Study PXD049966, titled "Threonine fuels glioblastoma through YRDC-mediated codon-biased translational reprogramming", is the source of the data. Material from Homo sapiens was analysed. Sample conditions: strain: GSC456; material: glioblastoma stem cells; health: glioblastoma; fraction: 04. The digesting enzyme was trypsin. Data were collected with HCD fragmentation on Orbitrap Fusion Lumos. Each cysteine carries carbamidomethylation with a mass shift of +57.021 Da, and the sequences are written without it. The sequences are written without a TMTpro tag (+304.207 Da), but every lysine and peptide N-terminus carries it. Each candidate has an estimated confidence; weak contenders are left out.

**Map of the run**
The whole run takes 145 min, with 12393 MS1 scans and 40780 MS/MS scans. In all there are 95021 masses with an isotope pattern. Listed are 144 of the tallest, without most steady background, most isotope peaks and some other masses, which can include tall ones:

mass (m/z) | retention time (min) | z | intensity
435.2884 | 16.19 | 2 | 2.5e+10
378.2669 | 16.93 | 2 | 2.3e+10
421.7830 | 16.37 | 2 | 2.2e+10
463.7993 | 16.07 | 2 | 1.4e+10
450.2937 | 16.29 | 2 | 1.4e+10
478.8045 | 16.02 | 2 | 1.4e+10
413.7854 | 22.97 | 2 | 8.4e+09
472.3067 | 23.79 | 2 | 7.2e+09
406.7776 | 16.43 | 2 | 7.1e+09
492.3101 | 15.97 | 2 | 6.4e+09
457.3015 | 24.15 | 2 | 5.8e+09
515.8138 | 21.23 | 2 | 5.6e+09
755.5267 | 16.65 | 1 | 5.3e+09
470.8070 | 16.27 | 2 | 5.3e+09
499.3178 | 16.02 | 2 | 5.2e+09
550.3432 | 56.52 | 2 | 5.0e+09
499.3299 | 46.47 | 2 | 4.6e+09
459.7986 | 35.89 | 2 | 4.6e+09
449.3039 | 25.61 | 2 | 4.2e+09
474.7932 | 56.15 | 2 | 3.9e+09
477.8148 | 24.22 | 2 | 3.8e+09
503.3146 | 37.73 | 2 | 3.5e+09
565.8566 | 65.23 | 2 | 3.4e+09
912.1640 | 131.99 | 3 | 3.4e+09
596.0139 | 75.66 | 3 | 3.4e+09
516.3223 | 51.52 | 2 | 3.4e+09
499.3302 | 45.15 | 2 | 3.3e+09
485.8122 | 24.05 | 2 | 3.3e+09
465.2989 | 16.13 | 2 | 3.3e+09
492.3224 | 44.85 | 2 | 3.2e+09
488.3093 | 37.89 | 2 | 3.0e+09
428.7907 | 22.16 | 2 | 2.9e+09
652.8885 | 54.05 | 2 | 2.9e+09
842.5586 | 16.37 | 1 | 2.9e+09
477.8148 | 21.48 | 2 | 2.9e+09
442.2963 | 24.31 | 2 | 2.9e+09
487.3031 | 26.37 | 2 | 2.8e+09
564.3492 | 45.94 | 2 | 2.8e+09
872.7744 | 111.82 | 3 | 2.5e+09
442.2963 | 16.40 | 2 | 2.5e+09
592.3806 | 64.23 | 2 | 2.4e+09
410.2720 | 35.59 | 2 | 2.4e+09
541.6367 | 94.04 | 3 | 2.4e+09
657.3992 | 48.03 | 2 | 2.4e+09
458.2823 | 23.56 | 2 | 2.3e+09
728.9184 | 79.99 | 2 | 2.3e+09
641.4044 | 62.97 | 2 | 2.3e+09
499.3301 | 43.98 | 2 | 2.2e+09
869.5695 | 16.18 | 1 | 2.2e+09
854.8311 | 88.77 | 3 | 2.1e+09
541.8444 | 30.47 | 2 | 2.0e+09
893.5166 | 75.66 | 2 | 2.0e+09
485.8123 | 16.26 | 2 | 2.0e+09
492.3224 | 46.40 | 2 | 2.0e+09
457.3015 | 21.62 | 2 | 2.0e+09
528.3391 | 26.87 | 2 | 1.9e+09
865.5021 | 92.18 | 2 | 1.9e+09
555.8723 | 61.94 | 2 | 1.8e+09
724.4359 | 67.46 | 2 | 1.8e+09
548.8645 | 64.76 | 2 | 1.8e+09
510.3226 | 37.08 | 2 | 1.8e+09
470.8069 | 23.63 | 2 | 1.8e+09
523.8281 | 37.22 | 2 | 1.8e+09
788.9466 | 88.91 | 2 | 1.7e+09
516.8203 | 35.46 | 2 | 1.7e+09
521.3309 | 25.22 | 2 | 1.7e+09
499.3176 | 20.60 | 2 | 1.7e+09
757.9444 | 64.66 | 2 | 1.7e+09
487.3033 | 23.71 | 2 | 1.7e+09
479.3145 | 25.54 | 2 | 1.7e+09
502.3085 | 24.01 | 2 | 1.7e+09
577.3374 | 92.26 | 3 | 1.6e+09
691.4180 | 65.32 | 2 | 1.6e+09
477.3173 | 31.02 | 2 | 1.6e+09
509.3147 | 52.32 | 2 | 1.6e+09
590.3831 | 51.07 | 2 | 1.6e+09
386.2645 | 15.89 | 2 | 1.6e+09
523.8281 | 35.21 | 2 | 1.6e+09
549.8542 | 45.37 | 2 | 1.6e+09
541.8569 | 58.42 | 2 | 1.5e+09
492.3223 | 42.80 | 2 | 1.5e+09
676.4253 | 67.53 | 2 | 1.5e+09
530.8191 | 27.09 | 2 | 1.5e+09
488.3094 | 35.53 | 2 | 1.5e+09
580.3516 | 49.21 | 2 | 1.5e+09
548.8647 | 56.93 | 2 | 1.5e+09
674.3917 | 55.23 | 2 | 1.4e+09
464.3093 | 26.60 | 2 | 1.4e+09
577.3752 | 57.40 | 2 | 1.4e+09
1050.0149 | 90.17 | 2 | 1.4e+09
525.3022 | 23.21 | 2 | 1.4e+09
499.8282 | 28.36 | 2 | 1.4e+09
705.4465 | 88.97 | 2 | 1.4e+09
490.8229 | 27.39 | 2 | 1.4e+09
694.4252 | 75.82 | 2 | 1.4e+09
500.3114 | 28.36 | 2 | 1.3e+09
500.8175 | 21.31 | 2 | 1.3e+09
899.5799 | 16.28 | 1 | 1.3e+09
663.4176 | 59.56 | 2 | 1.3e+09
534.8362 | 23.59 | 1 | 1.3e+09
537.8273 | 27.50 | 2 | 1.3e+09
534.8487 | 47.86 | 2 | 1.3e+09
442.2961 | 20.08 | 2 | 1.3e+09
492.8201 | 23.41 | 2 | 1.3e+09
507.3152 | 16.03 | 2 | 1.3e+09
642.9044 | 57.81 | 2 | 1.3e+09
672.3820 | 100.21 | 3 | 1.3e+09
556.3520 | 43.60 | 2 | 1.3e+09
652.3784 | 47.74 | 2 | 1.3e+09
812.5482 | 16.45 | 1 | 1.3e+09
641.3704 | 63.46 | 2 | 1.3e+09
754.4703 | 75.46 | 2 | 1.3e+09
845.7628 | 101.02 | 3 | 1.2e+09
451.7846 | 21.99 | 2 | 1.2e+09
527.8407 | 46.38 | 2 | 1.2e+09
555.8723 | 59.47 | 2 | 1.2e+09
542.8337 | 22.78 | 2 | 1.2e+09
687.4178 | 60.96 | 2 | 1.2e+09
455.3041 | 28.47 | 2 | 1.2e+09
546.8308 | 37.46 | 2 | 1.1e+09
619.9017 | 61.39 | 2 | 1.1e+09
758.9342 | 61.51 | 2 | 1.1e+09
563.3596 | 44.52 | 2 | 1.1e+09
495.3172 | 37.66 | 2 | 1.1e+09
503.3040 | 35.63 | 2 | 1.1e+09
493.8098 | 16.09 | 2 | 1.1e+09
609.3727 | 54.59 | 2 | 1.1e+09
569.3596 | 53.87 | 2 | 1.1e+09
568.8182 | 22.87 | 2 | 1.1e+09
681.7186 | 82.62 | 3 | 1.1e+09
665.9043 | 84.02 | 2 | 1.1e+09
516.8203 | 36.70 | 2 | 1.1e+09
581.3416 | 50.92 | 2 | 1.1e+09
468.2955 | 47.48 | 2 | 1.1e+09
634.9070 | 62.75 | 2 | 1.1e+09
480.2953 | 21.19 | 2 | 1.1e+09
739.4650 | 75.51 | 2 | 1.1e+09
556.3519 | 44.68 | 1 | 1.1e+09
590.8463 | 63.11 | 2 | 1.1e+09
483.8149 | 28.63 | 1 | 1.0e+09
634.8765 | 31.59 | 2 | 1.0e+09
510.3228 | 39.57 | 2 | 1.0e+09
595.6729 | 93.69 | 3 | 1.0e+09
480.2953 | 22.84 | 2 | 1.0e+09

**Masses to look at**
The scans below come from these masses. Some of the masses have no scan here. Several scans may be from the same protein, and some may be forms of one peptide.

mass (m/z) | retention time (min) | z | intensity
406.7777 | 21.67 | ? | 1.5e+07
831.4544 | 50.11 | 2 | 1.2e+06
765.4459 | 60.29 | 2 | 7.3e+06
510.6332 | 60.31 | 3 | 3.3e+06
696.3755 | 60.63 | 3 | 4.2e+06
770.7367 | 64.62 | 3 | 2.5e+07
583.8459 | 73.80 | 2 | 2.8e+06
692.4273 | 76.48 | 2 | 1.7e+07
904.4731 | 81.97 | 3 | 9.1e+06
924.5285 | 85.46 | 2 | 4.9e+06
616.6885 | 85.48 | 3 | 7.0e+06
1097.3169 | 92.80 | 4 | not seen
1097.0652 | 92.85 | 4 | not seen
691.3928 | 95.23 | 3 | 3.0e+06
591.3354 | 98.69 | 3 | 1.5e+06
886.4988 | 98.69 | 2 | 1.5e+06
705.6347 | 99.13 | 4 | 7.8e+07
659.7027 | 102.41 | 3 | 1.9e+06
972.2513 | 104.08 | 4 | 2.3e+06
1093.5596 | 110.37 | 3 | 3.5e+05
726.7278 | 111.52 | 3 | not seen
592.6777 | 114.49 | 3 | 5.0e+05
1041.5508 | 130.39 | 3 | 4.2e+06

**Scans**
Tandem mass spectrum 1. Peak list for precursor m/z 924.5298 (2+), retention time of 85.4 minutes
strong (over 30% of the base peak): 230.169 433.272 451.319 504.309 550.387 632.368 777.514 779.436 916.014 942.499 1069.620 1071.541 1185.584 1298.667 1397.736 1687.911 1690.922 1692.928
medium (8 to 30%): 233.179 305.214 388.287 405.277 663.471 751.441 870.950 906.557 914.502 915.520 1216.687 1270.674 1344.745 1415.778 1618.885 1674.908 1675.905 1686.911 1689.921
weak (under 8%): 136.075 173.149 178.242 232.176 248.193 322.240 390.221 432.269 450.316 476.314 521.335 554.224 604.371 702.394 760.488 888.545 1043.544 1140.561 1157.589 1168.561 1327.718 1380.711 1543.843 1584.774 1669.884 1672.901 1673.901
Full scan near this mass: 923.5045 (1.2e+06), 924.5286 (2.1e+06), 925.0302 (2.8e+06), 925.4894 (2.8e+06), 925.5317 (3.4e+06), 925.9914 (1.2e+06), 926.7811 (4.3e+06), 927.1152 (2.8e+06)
Peaks accounted for: y1 451.319; y2 550.387; y3 663.471; y4 777.514; y5 906.557; y6 1069.620; y7 1216.687; y8 1344.745; y9 1415.778; b1 433.272; b2 504.309; b3 632.368; b4 779.436; b5 942.499; b6 1071.541; b7 1185.584; b8 1298.667; b9 1397.736; y4-NH3 760.488; y5-H2O 888.545; y8-NH3 1327.718; b7-NH3 1168.561; b9-NH3 1380.711; a1 405.277; a2 476.314; a3 604.371; a4 751.441; a5 914.502; a6 1043.544; a7 1157.589; a8 1270.674; p-H2O²⁺ 915.520; p-NH3²⁺ 916.014; int(FYEN) 554.224; imm. Y 136.075; whole tag 305.214
Likeliest peptide: QAQFYENIVK (prob. 0.99)

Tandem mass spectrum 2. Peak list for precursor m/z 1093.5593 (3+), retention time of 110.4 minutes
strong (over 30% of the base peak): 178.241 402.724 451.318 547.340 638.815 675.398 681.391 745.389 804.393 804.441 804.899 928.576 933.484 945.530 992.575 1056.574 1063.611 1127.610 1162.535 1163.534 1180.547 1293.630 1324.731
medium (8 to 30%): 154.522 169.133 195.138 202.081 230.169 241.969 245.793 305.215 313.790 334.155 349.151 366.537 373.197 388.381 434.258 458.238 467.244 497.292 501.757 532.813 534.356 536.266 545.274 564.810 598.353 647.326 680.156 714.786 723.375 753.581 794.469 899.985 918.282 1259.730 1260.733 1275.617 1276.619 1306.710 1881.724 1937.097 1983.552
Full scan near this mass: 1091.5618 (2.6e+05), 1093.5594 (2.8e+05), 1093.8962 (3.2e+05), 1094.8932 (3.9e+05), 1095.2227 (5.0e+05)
Peaks accounted for: y1 451.318; y2 598.353; y3 745.389; y3²⁺ 373.197; y6 1056.574; y7 1127.610; b1 434.258; b2 547.340; b3 675.398; b4 804.441; b5 933.484; b7 1180.547; b8 1293.630; y2-CH4SO 534.356; y3-CH4SO 681.391; y6-CH4SO 992.575; y7-CH4SO 1063.611; y9-CH4SO 1259.730; y9-NH3 1306.710; b7-H2O 1162.535; b8-H2O 1275.617; int(SFN) 349.151; int(FNPV) 458.238; whole tag 305.215; b7-H2O M+1 1163.534; y9-CH4SO M+1 1260.733; b8-H2O M+1 1276.619
Likeliest peptide: EIQEECSISNISFNPVAPTIM(ox)M(ox)K (prob. 0.99)

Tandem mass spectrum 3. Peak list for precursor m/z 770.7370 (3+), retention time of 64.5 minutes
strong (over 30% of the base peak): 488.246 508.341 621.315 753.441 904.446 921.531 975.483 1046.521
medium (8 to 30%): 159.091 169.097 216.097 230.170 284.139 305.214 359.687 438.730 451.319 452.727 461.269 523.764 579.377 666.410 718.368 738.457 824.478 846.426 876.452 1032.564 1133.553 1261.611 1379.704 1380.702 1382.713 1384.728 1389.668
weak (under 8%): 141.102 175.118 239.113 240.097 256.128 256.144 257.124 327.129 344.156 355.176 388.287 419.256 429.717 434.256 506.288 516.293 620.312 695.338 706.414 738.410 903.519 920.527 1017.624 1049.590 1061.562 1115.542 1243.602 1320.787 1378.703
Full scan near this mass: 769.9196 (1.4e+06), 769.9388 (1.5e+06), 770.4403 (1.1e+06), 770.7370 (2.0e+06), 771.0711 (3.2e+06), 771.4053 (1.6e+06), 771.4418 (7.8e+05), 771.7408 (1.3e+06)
Peaks accounted for: y1 451.319; y2 508.341; y3 579.377; y4 666.410; y5 753.441; y6 824.478; y7 921.531; y7²⁺ 461.269; y8 1049.590; b1 419.256; b2 506.288; b3 621.315; b4 718.368; b5 904.446; b6 975.483; b7 1046.521; b8 1133.553; b9 1261.611; b10 1389.668; y7-H2O 903.519; y8-NH3 1032.564; y8-H2O²⁺ 516.293; b8-H2O 1115.542; b9-H2O 1243.602; a5 876.452; int(PA-CO) 141.102; int(PA) 169.097; int(SQ) 216.097; int(PAS) 256.128; int(PW-CO) 256.144; int(QQ) 257.124; int(PW) 284.139; int(SQQ) 344.156; int(PWA) 355.176; imm. W 159.091; whole tag 305.214
Likeliest peptide: NSDPWAASQQPASSAGK (prob. 0.99)

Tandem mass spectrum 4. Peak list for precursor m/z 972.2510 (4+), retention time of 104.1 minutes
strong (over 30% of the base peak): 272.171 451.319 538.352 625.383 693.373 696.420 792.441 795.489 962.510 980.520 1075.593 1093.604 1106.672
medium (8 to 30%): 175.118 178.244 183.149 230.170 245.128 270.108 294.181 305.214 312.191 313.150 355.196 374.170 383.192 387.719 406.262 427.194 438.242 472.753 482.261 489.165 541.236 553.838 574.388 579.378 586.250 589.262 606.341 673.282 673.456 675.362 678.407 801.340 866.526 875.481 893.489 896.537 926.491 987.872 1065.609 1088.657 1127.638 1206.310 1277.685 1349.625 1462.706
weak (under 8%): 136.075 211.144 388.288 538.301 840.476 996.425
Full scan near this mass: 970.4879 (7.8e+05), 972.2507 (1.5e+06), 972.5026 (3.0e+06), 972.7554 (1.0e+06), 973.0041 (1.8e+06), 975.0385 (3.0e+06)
Peaks accounted for: y1 451.319; y2 538.352; y3 625.383; y4 696.420; y5 795.489; y6 896.537; y8 1106.672; y8²⁺ 553.838; b1 406.262; b3 606.341; b4 693.373; b5 792.441; b6 893.489; b7 980.520; b8 1093.604; b10 1277.685; y4-H2O 678.407; y8-H2O 1088.657; b4-H2O 675.362; b6-H2O 875.481; b7-H2O 962.510; b8-H2O 1075.593; a8 1065.609; int(LP-CO) 183.149; int(LP) 211.144; int(PF) 245.128; int(PLT-H2O) 294.181; int(PLT) 312.191; int(PSQ) 313.150; int(PFE) 374.170; int(PSQN) 427.194; int(PSQNN) 541.236; int(PDPFE) 586.250; int(PFESQ) 589.262; int(PDPFES) 673.282; whole tag 305.214
Likeliest peptide: TAESVTSLPSQNNGTTSPDPFESQPLTVASSK (prob. 0.90)

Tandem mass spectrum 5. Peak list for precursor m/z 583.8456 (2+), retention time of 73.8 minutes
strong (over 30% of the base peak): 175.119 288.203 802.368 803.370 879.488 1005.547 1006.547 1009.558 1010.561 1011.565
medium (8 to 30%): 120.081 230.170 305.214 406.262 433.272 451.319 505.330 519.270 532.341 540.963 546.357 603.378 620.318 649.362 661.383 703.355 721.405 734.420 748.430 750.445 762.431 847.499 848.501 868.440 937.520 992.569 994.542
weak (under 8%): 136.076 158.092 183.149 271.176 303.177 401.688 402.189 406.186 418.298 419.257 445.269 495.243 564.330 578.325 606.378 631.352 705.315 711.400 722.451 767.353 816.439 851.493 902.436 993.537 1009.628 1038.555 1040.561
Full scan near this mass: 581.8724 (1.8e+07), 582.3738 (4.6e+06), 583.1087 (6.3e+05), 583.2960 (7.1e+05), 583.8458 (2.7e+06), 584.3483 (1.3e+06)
Peaks accounted for: y1 175.119; y2 288.203; y6 734.420; b1 433.272; b2 546.357; b3 603.378; b4 750.445; b5 879.488; b6 992.569; y1-NH3 158.092; y2-NH3 271.176; a4 722.451; a5 851.493; imm. F 120.081; whole tag 305.214
Likeliest peptide: QIGFEIR (prob. 0.95)

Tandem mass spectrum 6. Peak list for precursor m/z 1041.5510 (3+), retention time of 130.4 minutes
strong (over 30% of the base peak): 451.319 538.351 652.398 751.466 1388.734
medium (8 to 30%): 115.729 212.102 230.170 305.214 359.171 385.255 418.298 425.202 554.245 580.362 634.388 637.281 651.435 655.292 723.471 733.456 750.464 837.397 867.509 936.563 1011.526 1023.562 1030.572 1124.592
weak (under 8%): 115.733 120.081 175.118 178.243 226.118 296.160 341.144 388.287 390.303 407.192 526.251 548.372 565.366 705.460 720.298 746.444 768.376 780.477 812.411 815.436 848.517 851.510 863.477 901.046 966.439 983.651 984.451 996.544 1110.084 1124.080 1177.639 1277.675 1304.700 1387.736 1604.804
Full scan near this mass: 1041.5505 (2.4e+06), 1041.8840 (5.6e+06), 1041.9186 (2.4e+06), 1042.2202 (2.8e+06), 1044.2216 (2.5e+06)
Peaks accounted for: y1 451.319; y2 538.351; y3 651.435; y5 867.509; y6 1030.572; y7 1177.639; y9 1388.734; y11 1604.804; b1 418.298; b2 565.366; b3 652.398; b4 751.466; b5 848.517; b9 1304.700; b3-H2O 634.388; b4-H2O 733.456; b10-H2O 1387.736; a1 390.303; a4 723.471; int(PN) 212.102; int(PPT) 296.160; int(EPN) 341.144; int(PNF) 359.171; int(PPTE) 425.202; int(PPTEE) 554.245; int(PPTEET) 655.292; imm. F 120.081; whole tag 305.214
Likeliest peptide: IFSVPPTEETLSEPNFYDTISK (prob. 0.99)

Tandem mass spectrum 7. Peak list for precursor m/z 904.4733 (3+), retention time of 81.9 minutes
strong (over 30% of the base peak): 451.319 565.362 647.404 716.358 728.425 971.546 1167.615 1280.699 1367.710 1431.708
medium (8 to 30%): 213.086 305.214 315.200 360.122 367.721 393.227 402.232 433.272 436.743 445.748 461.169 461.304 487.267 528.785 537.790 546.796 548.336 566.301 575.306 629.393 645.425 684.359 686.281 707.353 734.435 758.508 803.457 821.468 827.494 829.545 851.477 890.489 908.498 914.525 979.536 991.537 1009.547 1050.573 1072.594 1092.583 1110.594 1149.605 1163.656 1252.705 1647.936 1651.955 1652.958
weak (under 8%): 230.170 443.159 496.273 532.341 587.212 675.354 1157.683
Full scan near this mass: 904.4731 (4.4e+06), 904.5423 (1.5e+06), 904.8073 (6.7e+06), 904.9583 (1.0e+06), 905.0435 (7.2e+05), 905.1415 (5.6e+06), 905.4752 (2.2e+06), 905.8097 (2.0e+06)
Peaks accounted for: y1 451.319; y2 565.362; y3 728.425; y4 827.494; y5 914.525; y6 971.546; y7 1072.594; y10 1431.708; y10²⁺ 716.358; b2 461.304; b3 548.336; b4 647.404; b5 734.435; b6 821.468; b7 908.498; b8 1009.547; b9 1110.594; b10 1167.615; b11 1280.699; y10-CH4SO 1367.710; y10-CH4SO²⁺ 684.359; y10-H2O²⁺ 707.353; b4-H2O 629.393; b6-H2O 803.457; b7-H2O 890.489; b8-H2O 991.537; b9-H2O 1092.583; b10-H2O 1149.605; a11 1252.705; int(PD) 213.086; int(PDM(ox)) 360.122; int(PDM(ox)T) 461.169; whole tag 305.214
Likeliest peptide: GVSVSSSTTGLPDM(ox)TGSVYNK (prob. 0.99)

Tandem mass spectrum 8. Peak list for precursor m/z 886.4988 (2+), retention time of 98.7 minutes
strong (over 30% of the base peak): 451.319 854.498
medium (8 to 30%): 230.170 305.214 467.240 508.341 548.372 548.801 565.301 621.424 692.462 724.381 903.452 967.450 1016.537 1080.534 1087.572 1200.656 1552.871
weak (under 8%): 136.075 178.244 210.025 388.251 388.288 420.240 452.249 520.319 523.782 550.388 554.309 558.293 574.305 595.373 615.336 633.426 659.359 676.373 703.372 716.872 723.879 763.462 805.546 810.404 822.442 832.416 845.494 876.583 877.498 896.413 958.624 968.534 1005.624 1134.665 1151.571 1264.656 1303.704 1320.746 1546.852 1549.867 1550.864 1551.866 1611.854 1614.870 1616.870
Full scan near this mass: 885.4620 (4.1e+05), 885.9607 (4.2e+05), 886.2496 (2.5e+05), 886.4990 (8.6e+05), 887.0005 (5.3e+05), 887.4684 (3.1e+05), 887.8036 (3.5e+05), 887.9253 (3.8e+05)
Peaks accounted for: y1 451.319; y2 508.341; y3 621.424; y4 692.462; y5 805.546; y6 876.583; y7 1005.624; y8 1134.665; y9 1320.746; b1 452.249; b4 896.413; b5 967.450; b6 1080.534; b7 1151.571; b8 1264.656; b3-CH4SO 703.372; b4-CH4SO 832.416; b5-CH4SO 903.452; b6-CH4SO 1016.537; b7-CH4SO 1087.572; b8-CH4SO 1200.656; p-CH4SO²⁺ 854.498; p-H2O²⁺ 877.498; whole tag 305.214
Likeliest peptide: M(ox)WEEAIALGK (prob. 0.99)

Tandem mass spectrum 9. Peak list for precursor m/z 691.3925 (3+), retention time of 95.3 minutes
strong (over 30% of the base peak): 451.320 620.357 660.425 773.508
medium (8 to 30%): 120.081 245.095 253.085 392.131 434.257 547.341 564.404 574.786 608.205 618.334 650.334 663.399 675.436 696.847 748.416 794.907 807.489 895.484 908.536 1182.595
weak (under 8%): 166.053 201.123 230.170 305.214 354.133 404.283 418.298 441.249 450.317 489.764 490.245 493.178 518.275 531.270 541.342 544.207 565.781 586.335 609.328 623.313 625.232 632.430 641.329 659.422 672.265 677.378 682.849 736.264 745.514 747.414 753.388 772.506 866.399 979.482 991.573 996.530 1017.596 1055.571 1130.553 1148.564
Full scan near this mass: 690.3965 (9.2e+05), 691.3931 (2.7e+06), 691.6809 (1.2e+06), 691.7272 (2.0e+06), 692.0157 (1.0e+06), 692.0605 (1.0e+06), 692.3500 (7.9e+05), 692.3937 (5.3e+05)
Peaks accounted for: y1 451.320; y2 564.404; y4 807.489; y5 908.536; y6 1055.571; y8²⁺ 650.334; b1 434.257; b2 547.341; b3 660.425; b4 773.508; b6 1017.596; y3-NH3 675.436; y6-CH4SO 991.573; y8-CH4SO²⁺ 618.334; y8-H2O²⁺ 641.329; a3 632.430; a4 745.514; int(PM(ox)) 245.095; int(PM(ox)M(ox)) 392.131; int(PM(ox)M(ox)T) 493.178; int(PM(ox)M(ox)TD) 608.205; int(PM(ox)M(ox)TDQ) 736.264; whole tag 305.214
Likeliest peptide: EILLPM(ox)M(ox)TDQLK (prob. 0.99)

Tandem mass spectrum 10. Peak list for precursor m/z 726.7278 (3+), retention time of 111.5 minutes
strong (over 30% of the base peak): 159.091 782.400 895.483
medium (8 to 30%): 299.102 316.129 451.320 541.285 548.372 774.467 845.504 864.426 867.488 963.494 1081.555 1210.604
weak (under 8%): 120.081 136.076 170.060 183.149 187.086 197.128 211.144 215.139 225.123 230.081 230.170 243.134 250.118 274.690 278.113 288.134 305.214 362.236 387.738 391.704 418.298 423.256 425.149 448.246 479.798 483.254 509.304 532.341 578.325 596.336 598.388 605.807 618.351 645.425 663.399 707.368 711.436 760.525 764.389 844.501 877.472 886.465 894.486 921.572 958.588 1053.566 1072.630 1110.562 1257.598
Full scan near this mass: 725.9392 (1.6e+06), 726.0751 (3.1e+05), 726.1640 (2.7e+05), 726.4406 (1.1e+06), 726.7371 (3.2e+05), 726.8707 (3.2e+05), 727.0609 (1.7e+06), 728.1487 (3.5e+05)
Peaks accounted for: y1 451.320; y2 548.372; y2²⁺ 274.690; y3 711.436; y5 921.572; b5 864.426; b6 963.494; b7 1110.562; b8 1257.598; y10-NH3²⁺ 764.389; imm. F 120.081; imm. Y 136.076; whole tag 305.214
Likeliest peptide: TLDDDVFM(ox)PLYPK (prob. 0.98)

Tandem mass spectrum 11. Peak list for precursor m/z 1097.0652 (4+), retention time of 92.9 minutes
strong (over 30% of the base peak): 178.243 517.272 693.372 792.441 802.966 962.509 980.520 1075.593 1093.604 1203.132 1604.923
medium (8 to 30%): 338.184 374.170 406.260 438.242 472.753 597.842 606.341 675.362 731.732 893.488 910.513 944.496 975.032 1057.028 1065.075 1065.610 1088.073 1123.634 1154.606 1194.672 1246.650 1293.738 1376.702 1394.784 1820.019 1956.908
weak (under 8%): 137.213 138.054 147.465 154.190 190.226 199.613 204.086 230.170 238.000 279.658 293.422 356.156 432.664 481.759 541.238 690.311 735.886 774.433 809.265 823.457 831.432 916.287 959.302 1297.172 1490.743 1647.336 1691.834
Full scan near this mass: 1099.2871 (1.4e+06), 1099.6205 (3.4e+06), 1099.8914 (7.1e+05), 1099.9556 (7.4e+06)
Peaks accounted for: y5 517.272; y8 1123.634; y9 1194.672; y9²⁺ 597.842; y10 1293.738; y11 1394.784; y13 1604.923; y13²⁺ 802.966; y15 1820.019; y15²⁺ 910.513; y16²⁺ 975.032; y18³⁺ 731.732; y19²⁺ 1154.606; y20²⁺ 1203.132; y21²⁺ 1246.650; y21³⁺ 831.432; y22²⁺ 1297.172; b1 406.260; b3 606.341; b4 693.372; b5 792.441; b6 893.488; b7 980.520; b8 1093.604; b4-H2O 675.362; b5-H2O 774.433; b7-H2O 962.509; b8-H2O 1075.593; a8 1065.610; int(PFE) 374.170; int(PSQNN) 541.238
Likeliest peptide: TAESVTSLPSQNNGTTSPDPFESQPLTVASSKPSSAR with an M+1 precursor (prob. 0.60); or TAESVTSLPSQNN(deam)GTTSPDPFESQPLTVASSKPSSAR (prob. 0.30); or TAESVTSLPSQN(deam)NGTTSPDPFESQPLTVASSKPSSAR (prob. 0.05)
The 1 Da shift has two readings: isotope or deamidation.

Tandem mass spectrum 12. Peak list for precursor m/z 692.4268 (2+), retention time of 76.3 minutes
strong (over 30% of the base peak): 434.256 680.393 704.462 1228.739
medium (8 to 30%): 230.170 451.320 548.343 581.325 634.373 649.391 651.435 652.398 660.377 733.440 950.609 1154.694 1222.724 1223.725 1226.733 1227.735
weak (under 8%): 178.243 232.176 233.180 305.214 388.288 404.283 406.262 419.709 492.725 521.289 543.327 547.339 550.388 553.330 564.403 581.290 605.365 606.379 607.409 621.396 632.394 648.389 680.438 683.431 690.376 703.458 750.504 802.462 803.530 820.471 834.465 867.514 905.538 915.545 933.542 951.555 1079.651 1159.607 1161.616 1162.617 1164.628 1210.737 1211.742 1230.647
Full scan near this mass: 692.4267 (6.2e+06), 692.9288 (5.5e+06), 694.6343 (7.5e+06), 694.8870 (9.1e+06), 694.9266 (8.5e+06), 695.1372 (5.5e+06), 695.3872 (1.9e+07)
Peaks accounted for: y1 451.320; y2 550.388; y3 607.409; y4 704.462; y5 803.530; b1 434.256; b2 581.325; b3 680.393; b5 834.465; b6 933.542; a1 406.262; a2 553.330; a3 652.398; a6 905.538; whole tag 305.214
Likeliest peptide: EFVPGVK (prob. 0.99)

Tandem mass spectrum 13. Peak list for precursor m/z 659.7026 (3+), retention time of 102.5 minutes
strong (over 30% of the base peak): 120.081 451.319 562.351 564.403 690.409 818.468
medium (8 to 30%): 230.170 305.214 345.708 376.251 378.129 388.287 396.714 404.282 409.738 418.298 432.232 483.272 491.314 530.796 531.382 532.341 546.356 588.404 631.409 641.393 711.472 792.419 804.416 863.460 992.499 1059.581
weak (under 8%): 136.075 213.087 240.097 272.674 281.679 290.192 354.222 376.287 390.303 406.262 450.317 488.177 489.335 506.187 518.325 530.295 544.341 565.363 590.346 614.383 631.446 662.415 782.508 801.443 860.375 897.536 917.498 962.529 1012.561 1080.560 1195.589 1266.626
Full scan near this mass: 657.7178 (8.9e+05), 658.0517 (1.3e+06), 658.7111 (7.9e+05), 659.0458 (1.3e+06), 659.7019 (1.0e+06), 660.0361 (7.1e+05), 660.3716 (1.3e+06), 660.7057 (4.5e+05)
Peaks accounted for: y1 451.319; y2 564.403; y3 711.472; y4 782.508; y5 897.536; y6 1012.561; b1 404.282; b2 491.314; b3 562.351; b4 690.409; b5 818.468; b7 1080.560; b8 1195.589; b9 1266.626; b3-H2O 544.341; b5-NH3 801.443; a1 376.287; a4 662.415; int(FDD) 378.129; int(QFDD) 506.187; imm. F 120.081; whole tag 305.214
Likeliest peptide: VSAQQFDDAFLK (prob. 0.99)

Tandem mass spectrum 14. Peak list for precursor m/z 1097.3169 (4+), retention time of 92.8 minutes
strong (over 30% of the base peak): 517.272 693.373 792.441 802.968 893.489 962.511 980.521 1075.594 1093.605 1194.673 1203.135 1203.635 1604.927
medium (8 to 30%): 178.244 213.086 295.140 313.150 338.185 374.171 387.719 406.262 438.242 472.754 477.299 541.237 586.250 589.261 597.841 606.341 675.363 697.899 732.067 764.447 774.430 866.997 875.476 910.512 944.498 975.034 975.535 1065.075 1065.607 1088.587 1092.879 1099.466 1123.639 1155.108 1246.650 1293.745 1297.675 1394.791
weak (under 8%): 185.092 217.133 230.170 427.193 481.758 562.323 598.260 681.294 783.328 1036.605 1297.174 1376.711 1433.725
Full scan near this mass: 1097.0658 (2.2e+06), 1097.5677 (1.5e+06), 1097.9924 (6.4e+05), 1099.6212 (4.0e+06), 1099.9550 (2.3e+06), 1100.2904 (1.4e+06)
Peaks accounted for: y5 517.272; y7 1036.605; y8 1123.639; y8²⁺ 562.323; y9 1194.673; y9²⁺ 597.841; y10 1293.745; y11 1394.791; y11²⁺ 697.899; y13 1604.927; y13²⁺ 802.968; y14²⁺ 866.997; y15²⁺ 910.512; y16²⁺ 975.034; y20²⁺ 1203.135; y21²⁺ 1246.650; y22²⁺ 1297.174; b1 406.262; b2 477.299; b3 606.341; b4 693.373; b5 792.441; b6 893.489; b7 980.521; b8 1093.605; y18-NH3²⁺ 1088.587; b4-H2O 675.363; b5-H2O 774.430; b6-H2O 875.476; b7-H2O 962.511; b8-H2O 1075.594; a5 764.447; a8 1065.607; int(PS) 185.092; int(PD) 213.086; int(PSQ-H2O) 295.140; int(PSQ) 313.150; int(PFE) 374.171; int(PSQN) 427.193; int(PSQNN) 541.237; int(PDPFE) 586.250; int(PFESQ) 589.261; int(PSQNNG) 598.260; y16²⁺ M+1 975.535; y20²⁺ M+1 1203.635; y22²⁺ M+1 1297.675
Likeliest peptide: TAESVTSLPSQNNGTTSPDPFESQPLTVASSKPSSAR with an M+2 precursor (prob. 0.90); or TAESVTSLPSQNN(deam)GTTSPDPFESQPLTVASSKPSSAR with an M+1 precursor (prob. 0.05)
The 1 Da shift has two readings: isotope or deamidation.

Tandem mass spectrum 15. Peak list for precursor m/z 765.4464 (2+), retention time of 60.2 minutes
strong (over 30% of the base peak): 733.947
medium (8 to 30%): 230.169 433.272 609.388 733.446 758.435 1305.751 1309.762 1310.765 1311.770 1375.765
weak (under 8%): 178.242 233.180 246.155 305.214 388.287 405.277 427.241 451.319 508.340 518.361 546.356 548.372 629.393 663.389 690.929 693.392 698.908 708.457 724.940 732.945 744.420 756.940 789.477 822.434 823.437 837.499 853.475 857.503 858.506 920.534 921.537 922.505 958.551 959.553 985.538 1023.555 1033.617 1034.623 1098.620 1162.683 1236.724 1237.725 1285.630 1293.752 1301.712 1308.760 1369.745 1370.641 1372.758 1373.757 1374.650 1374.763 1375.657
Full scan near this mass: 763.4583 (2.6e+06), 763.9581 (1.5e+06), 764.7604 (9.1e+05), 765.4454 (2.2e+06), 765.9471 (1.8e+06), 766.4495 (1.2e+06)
Peaks accounted for: y1 451.319; y2 508.340; y3 609.388; y4 708.457; y5 837.499; b1 433.272; b2 546.356; b3 693.392; b4 822.434; y6-CH4SO 920.534; y7-CH4SO 1033.617; b3-CH4SO 629.393; b4-CH4SO 758.435; b5-CH4SO 857.503; b6-CH4SO 958.551; a1 405.277; a2 518.361; p-CH4SO²⁺ 733.446; whole tag 305.214; y6-CH4SO M+1 921.537; b6-CH4SO M+1 959.553
Likeliest peptide: QLM(ox)EVTGK (prob. 0.99)

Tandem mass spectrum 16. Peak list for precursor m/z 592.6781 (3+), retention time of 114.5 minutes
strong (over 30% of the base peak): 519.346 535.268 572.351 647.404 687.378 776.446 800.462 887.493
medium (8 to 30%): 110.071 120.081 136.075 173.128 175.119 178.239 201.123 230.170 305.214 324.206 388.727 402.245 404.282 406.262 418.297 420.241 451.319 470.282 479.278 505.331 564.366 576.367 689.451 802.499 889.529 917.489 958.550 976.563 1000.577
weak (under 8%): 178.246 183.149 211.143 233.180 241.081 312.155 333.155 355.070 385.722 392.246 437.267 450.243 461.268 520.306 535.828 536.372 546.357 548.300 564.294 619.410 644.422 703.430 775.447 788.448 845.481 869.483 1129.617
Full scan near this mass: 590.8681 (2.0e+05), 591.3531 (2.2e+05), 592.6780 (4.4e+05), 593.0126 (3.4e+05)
Peaks accounted for: y1 175.119; y3 402.245; y5 572.351; y6 687.378; y7 800.462; y8 887.493; y9 1000.577; y10 1129.617; b1 406.262; b2 519.346; b3 647.404; b4 776.446; b5 889.529; b6 976.563; y8-H2O 869.483; b6-H2O 958.550; a3 619.410; int(LS-CO) 173.128; int(LS) 201.123; whole tag 305.214
Likeliest peptide: TLQELSIDGLLNR (prob. 0.99)

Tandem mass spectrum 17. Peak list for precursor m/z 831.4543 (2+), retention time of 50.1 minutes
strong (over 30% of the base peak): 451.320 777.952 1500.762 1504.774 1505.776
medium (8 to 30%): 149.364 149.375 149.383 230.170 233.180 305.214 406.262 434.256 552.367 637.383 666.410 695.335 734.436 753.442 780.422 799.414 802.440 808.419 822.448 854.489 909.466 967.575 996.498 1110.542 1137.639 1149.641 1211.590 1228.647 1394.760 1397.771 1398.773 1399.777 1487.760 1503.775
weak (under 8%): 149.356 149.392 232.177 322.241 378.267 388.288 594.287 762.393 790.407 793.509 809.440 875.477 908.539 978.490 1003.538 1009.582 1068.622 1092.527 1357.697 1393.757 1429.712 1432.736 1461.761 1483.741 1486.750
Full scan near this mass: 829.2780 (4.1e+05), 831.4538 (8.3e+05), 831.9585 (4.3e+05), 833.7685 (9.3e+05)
Peaks accounted for: y1 451.320; y2 552.367; y3 666.410; y4 753.442; y5 854.489; y6 967.575; y7 1068.622; y8 1228.647; b1 434.256; b2 594.287; b3 695.335; b4 808.419; b5 909.466; b6 996.498; b7 1110.542; b8 1211.590; b4-H2O 790.407; b6-H2O 978.490; b7-H2O 1092.527; a1 406.262; a4 780.422; p-H2O²⁺ 822.448; whole tag 305.214
Likeliest peptide: ECTLTSNTK (prob. 0.99)

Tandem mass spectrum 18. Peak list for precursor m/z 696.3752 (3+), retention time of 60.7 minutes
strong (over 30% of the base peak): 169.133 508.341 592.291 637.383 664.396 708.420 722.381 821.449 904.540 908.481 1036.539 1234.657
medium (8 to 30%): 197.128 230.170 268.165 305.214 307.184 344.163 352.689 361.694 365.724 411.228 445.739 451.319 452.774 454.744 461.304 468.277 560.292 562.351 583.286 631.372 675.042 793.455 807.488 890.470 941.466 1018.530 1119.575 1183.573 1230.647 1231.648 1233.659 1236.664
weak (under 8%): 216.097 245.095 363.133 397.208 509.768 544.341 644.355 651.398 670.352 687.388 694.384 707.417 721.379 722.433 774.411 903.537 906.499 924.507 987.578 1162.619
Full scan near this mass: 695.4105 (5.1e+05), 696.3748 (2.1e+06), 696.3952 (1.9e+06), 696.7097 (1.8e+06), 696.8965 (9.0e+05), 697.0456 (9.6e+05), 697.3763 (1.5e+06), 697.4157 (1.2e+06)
Peaks accounted for: y1 451.319; y2 508.341; y3 637.383; y4 708.420; y5 807.488; y6 904.540; y6²⁺ 452.774; b2 461.304; b3 562.351; b4 722.381; b5 821.449; b6 908.481; b7 1036.539; b8 1183.573; y7-CH4SO 987.578; b3-H2O 544.341; b6-H2O 890.470; b7-H2O 1018.530; b8-CH4SO 1119.575; a4 694.384; a5 793.455; p-CH4SO³⁺ 675.042; int(PV-CO) 169.133; int(PV) 197.128; int(SQ) 216.097; int(M(ox)P) 245.095; int(PVA) 268.165; int(M(ox)PV) 344.163; int(SQM(ox)) 363.133; int(PVAE) 397.208; whole tag 305.214
Likeliest peptide: GVTCVSQM(ox)PVAEGK (prob. 0.99)

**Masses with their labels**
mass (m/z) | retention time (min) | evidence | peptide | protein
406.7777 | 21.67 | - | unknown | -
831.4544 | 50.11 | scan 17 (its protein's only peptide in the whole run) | ECTLTSNTK | FAS (rests on one peptide)
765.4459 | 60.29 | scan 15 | QLM(ox)EVTGK | UBAP2
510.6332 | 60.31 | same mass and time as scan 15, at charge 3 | QLM(ox)EVTGK | UBAP2
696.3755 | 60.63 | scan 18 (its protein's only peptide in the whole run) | GVTCVSQM(ox)PVAEGK | MED20 (rests on one peptide)
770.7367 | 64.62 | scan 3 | NSDPWAASQQPASSAGK | EPN2
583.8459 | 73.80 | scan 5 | QIGFEIR | DOCK1
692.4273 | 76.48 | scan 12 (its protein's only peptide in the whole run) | EFVPGVK | PAIP2 (or a close relative) (rests on one peptide)
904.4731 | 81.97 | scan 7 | GVSVSSSTTGLPDM(ox)TGSVYNK | UBAP2
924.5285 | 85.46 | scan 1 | QAQFYENIVK | DOCK1
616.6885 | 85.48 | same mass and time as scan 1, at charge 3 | QAQFYENIVK | DOCK1
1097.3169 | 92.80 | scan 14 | TAESVTSLPSQNNGTTSPDPFESQPLTVASSKPSSAR with an M+2 precursor | EPN2
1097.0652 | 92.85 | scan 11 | TAESVTSLPSQNNGTTSPDPFESQPLTVASSKPSSAR with an M+1 precursor (uncertain) | EPN2
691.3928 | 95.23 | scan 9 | EILLPM(ox)M(ox)TDQLK | DOCK1
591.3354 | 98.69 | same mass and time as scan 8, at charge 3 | M(ox)WEEAIALGK | DOCK1
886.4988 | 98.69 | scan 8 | M(ox)WEEAIALGK | DOCK1
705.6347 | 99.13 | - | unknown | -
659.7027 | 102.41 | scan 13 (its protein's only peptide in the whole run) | VSAQQFDDAFLK | PIGN (rests on one peptide)
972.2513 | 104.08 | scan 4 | TAESVTSLPSQNNGTTSPDPFESQPLTVASSK | EPN2
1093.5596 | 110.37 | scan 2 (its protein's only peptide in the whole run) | EIQEECSISNISFNPVAPTIM(ox)M(ox)K | RAD17 (rests on one peptide)
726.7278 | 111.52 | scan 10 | TLDDDVFM(ox)PLYPK | PAXBP1
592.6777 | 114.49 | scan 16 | TLQELSIDGLLNR | PAXBP1
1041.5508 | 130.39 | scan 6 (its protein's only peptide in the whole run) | IFSVPPTEETLSEPNFYDTISK | SMIM19 (rests on one peptide)

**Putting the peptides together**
- Scans 1, 5, 8 and 9: 4 peptides of Dedicator of cytokinesis protein 1 (DOCK1, Q14185). These scans cover residues 857-868, 1061-1067, 1289-1298 and 1321-1330 of its 1865 residues.
- Scans 3, 4, 11 and 14: 3 peptides of Epsin-2 (EPN2, O95208). These scans cover residues 407-423 and 470-506 of its 641 residues.
- Scans 7 and 15: 2 peptides of Ubiquitin-associated protein 2 (UBAP2, Q5T6F2). These scans cover residues 59-66 and 1002-1022 of its 1119 residues.
- Scans 10 and 16: 2 peptides of PAX3- and PAX7-binding protein 1 (PAXBP1, Q9Y5B6). These scans cover residues 743-755 and 794-806 of its 917 residues.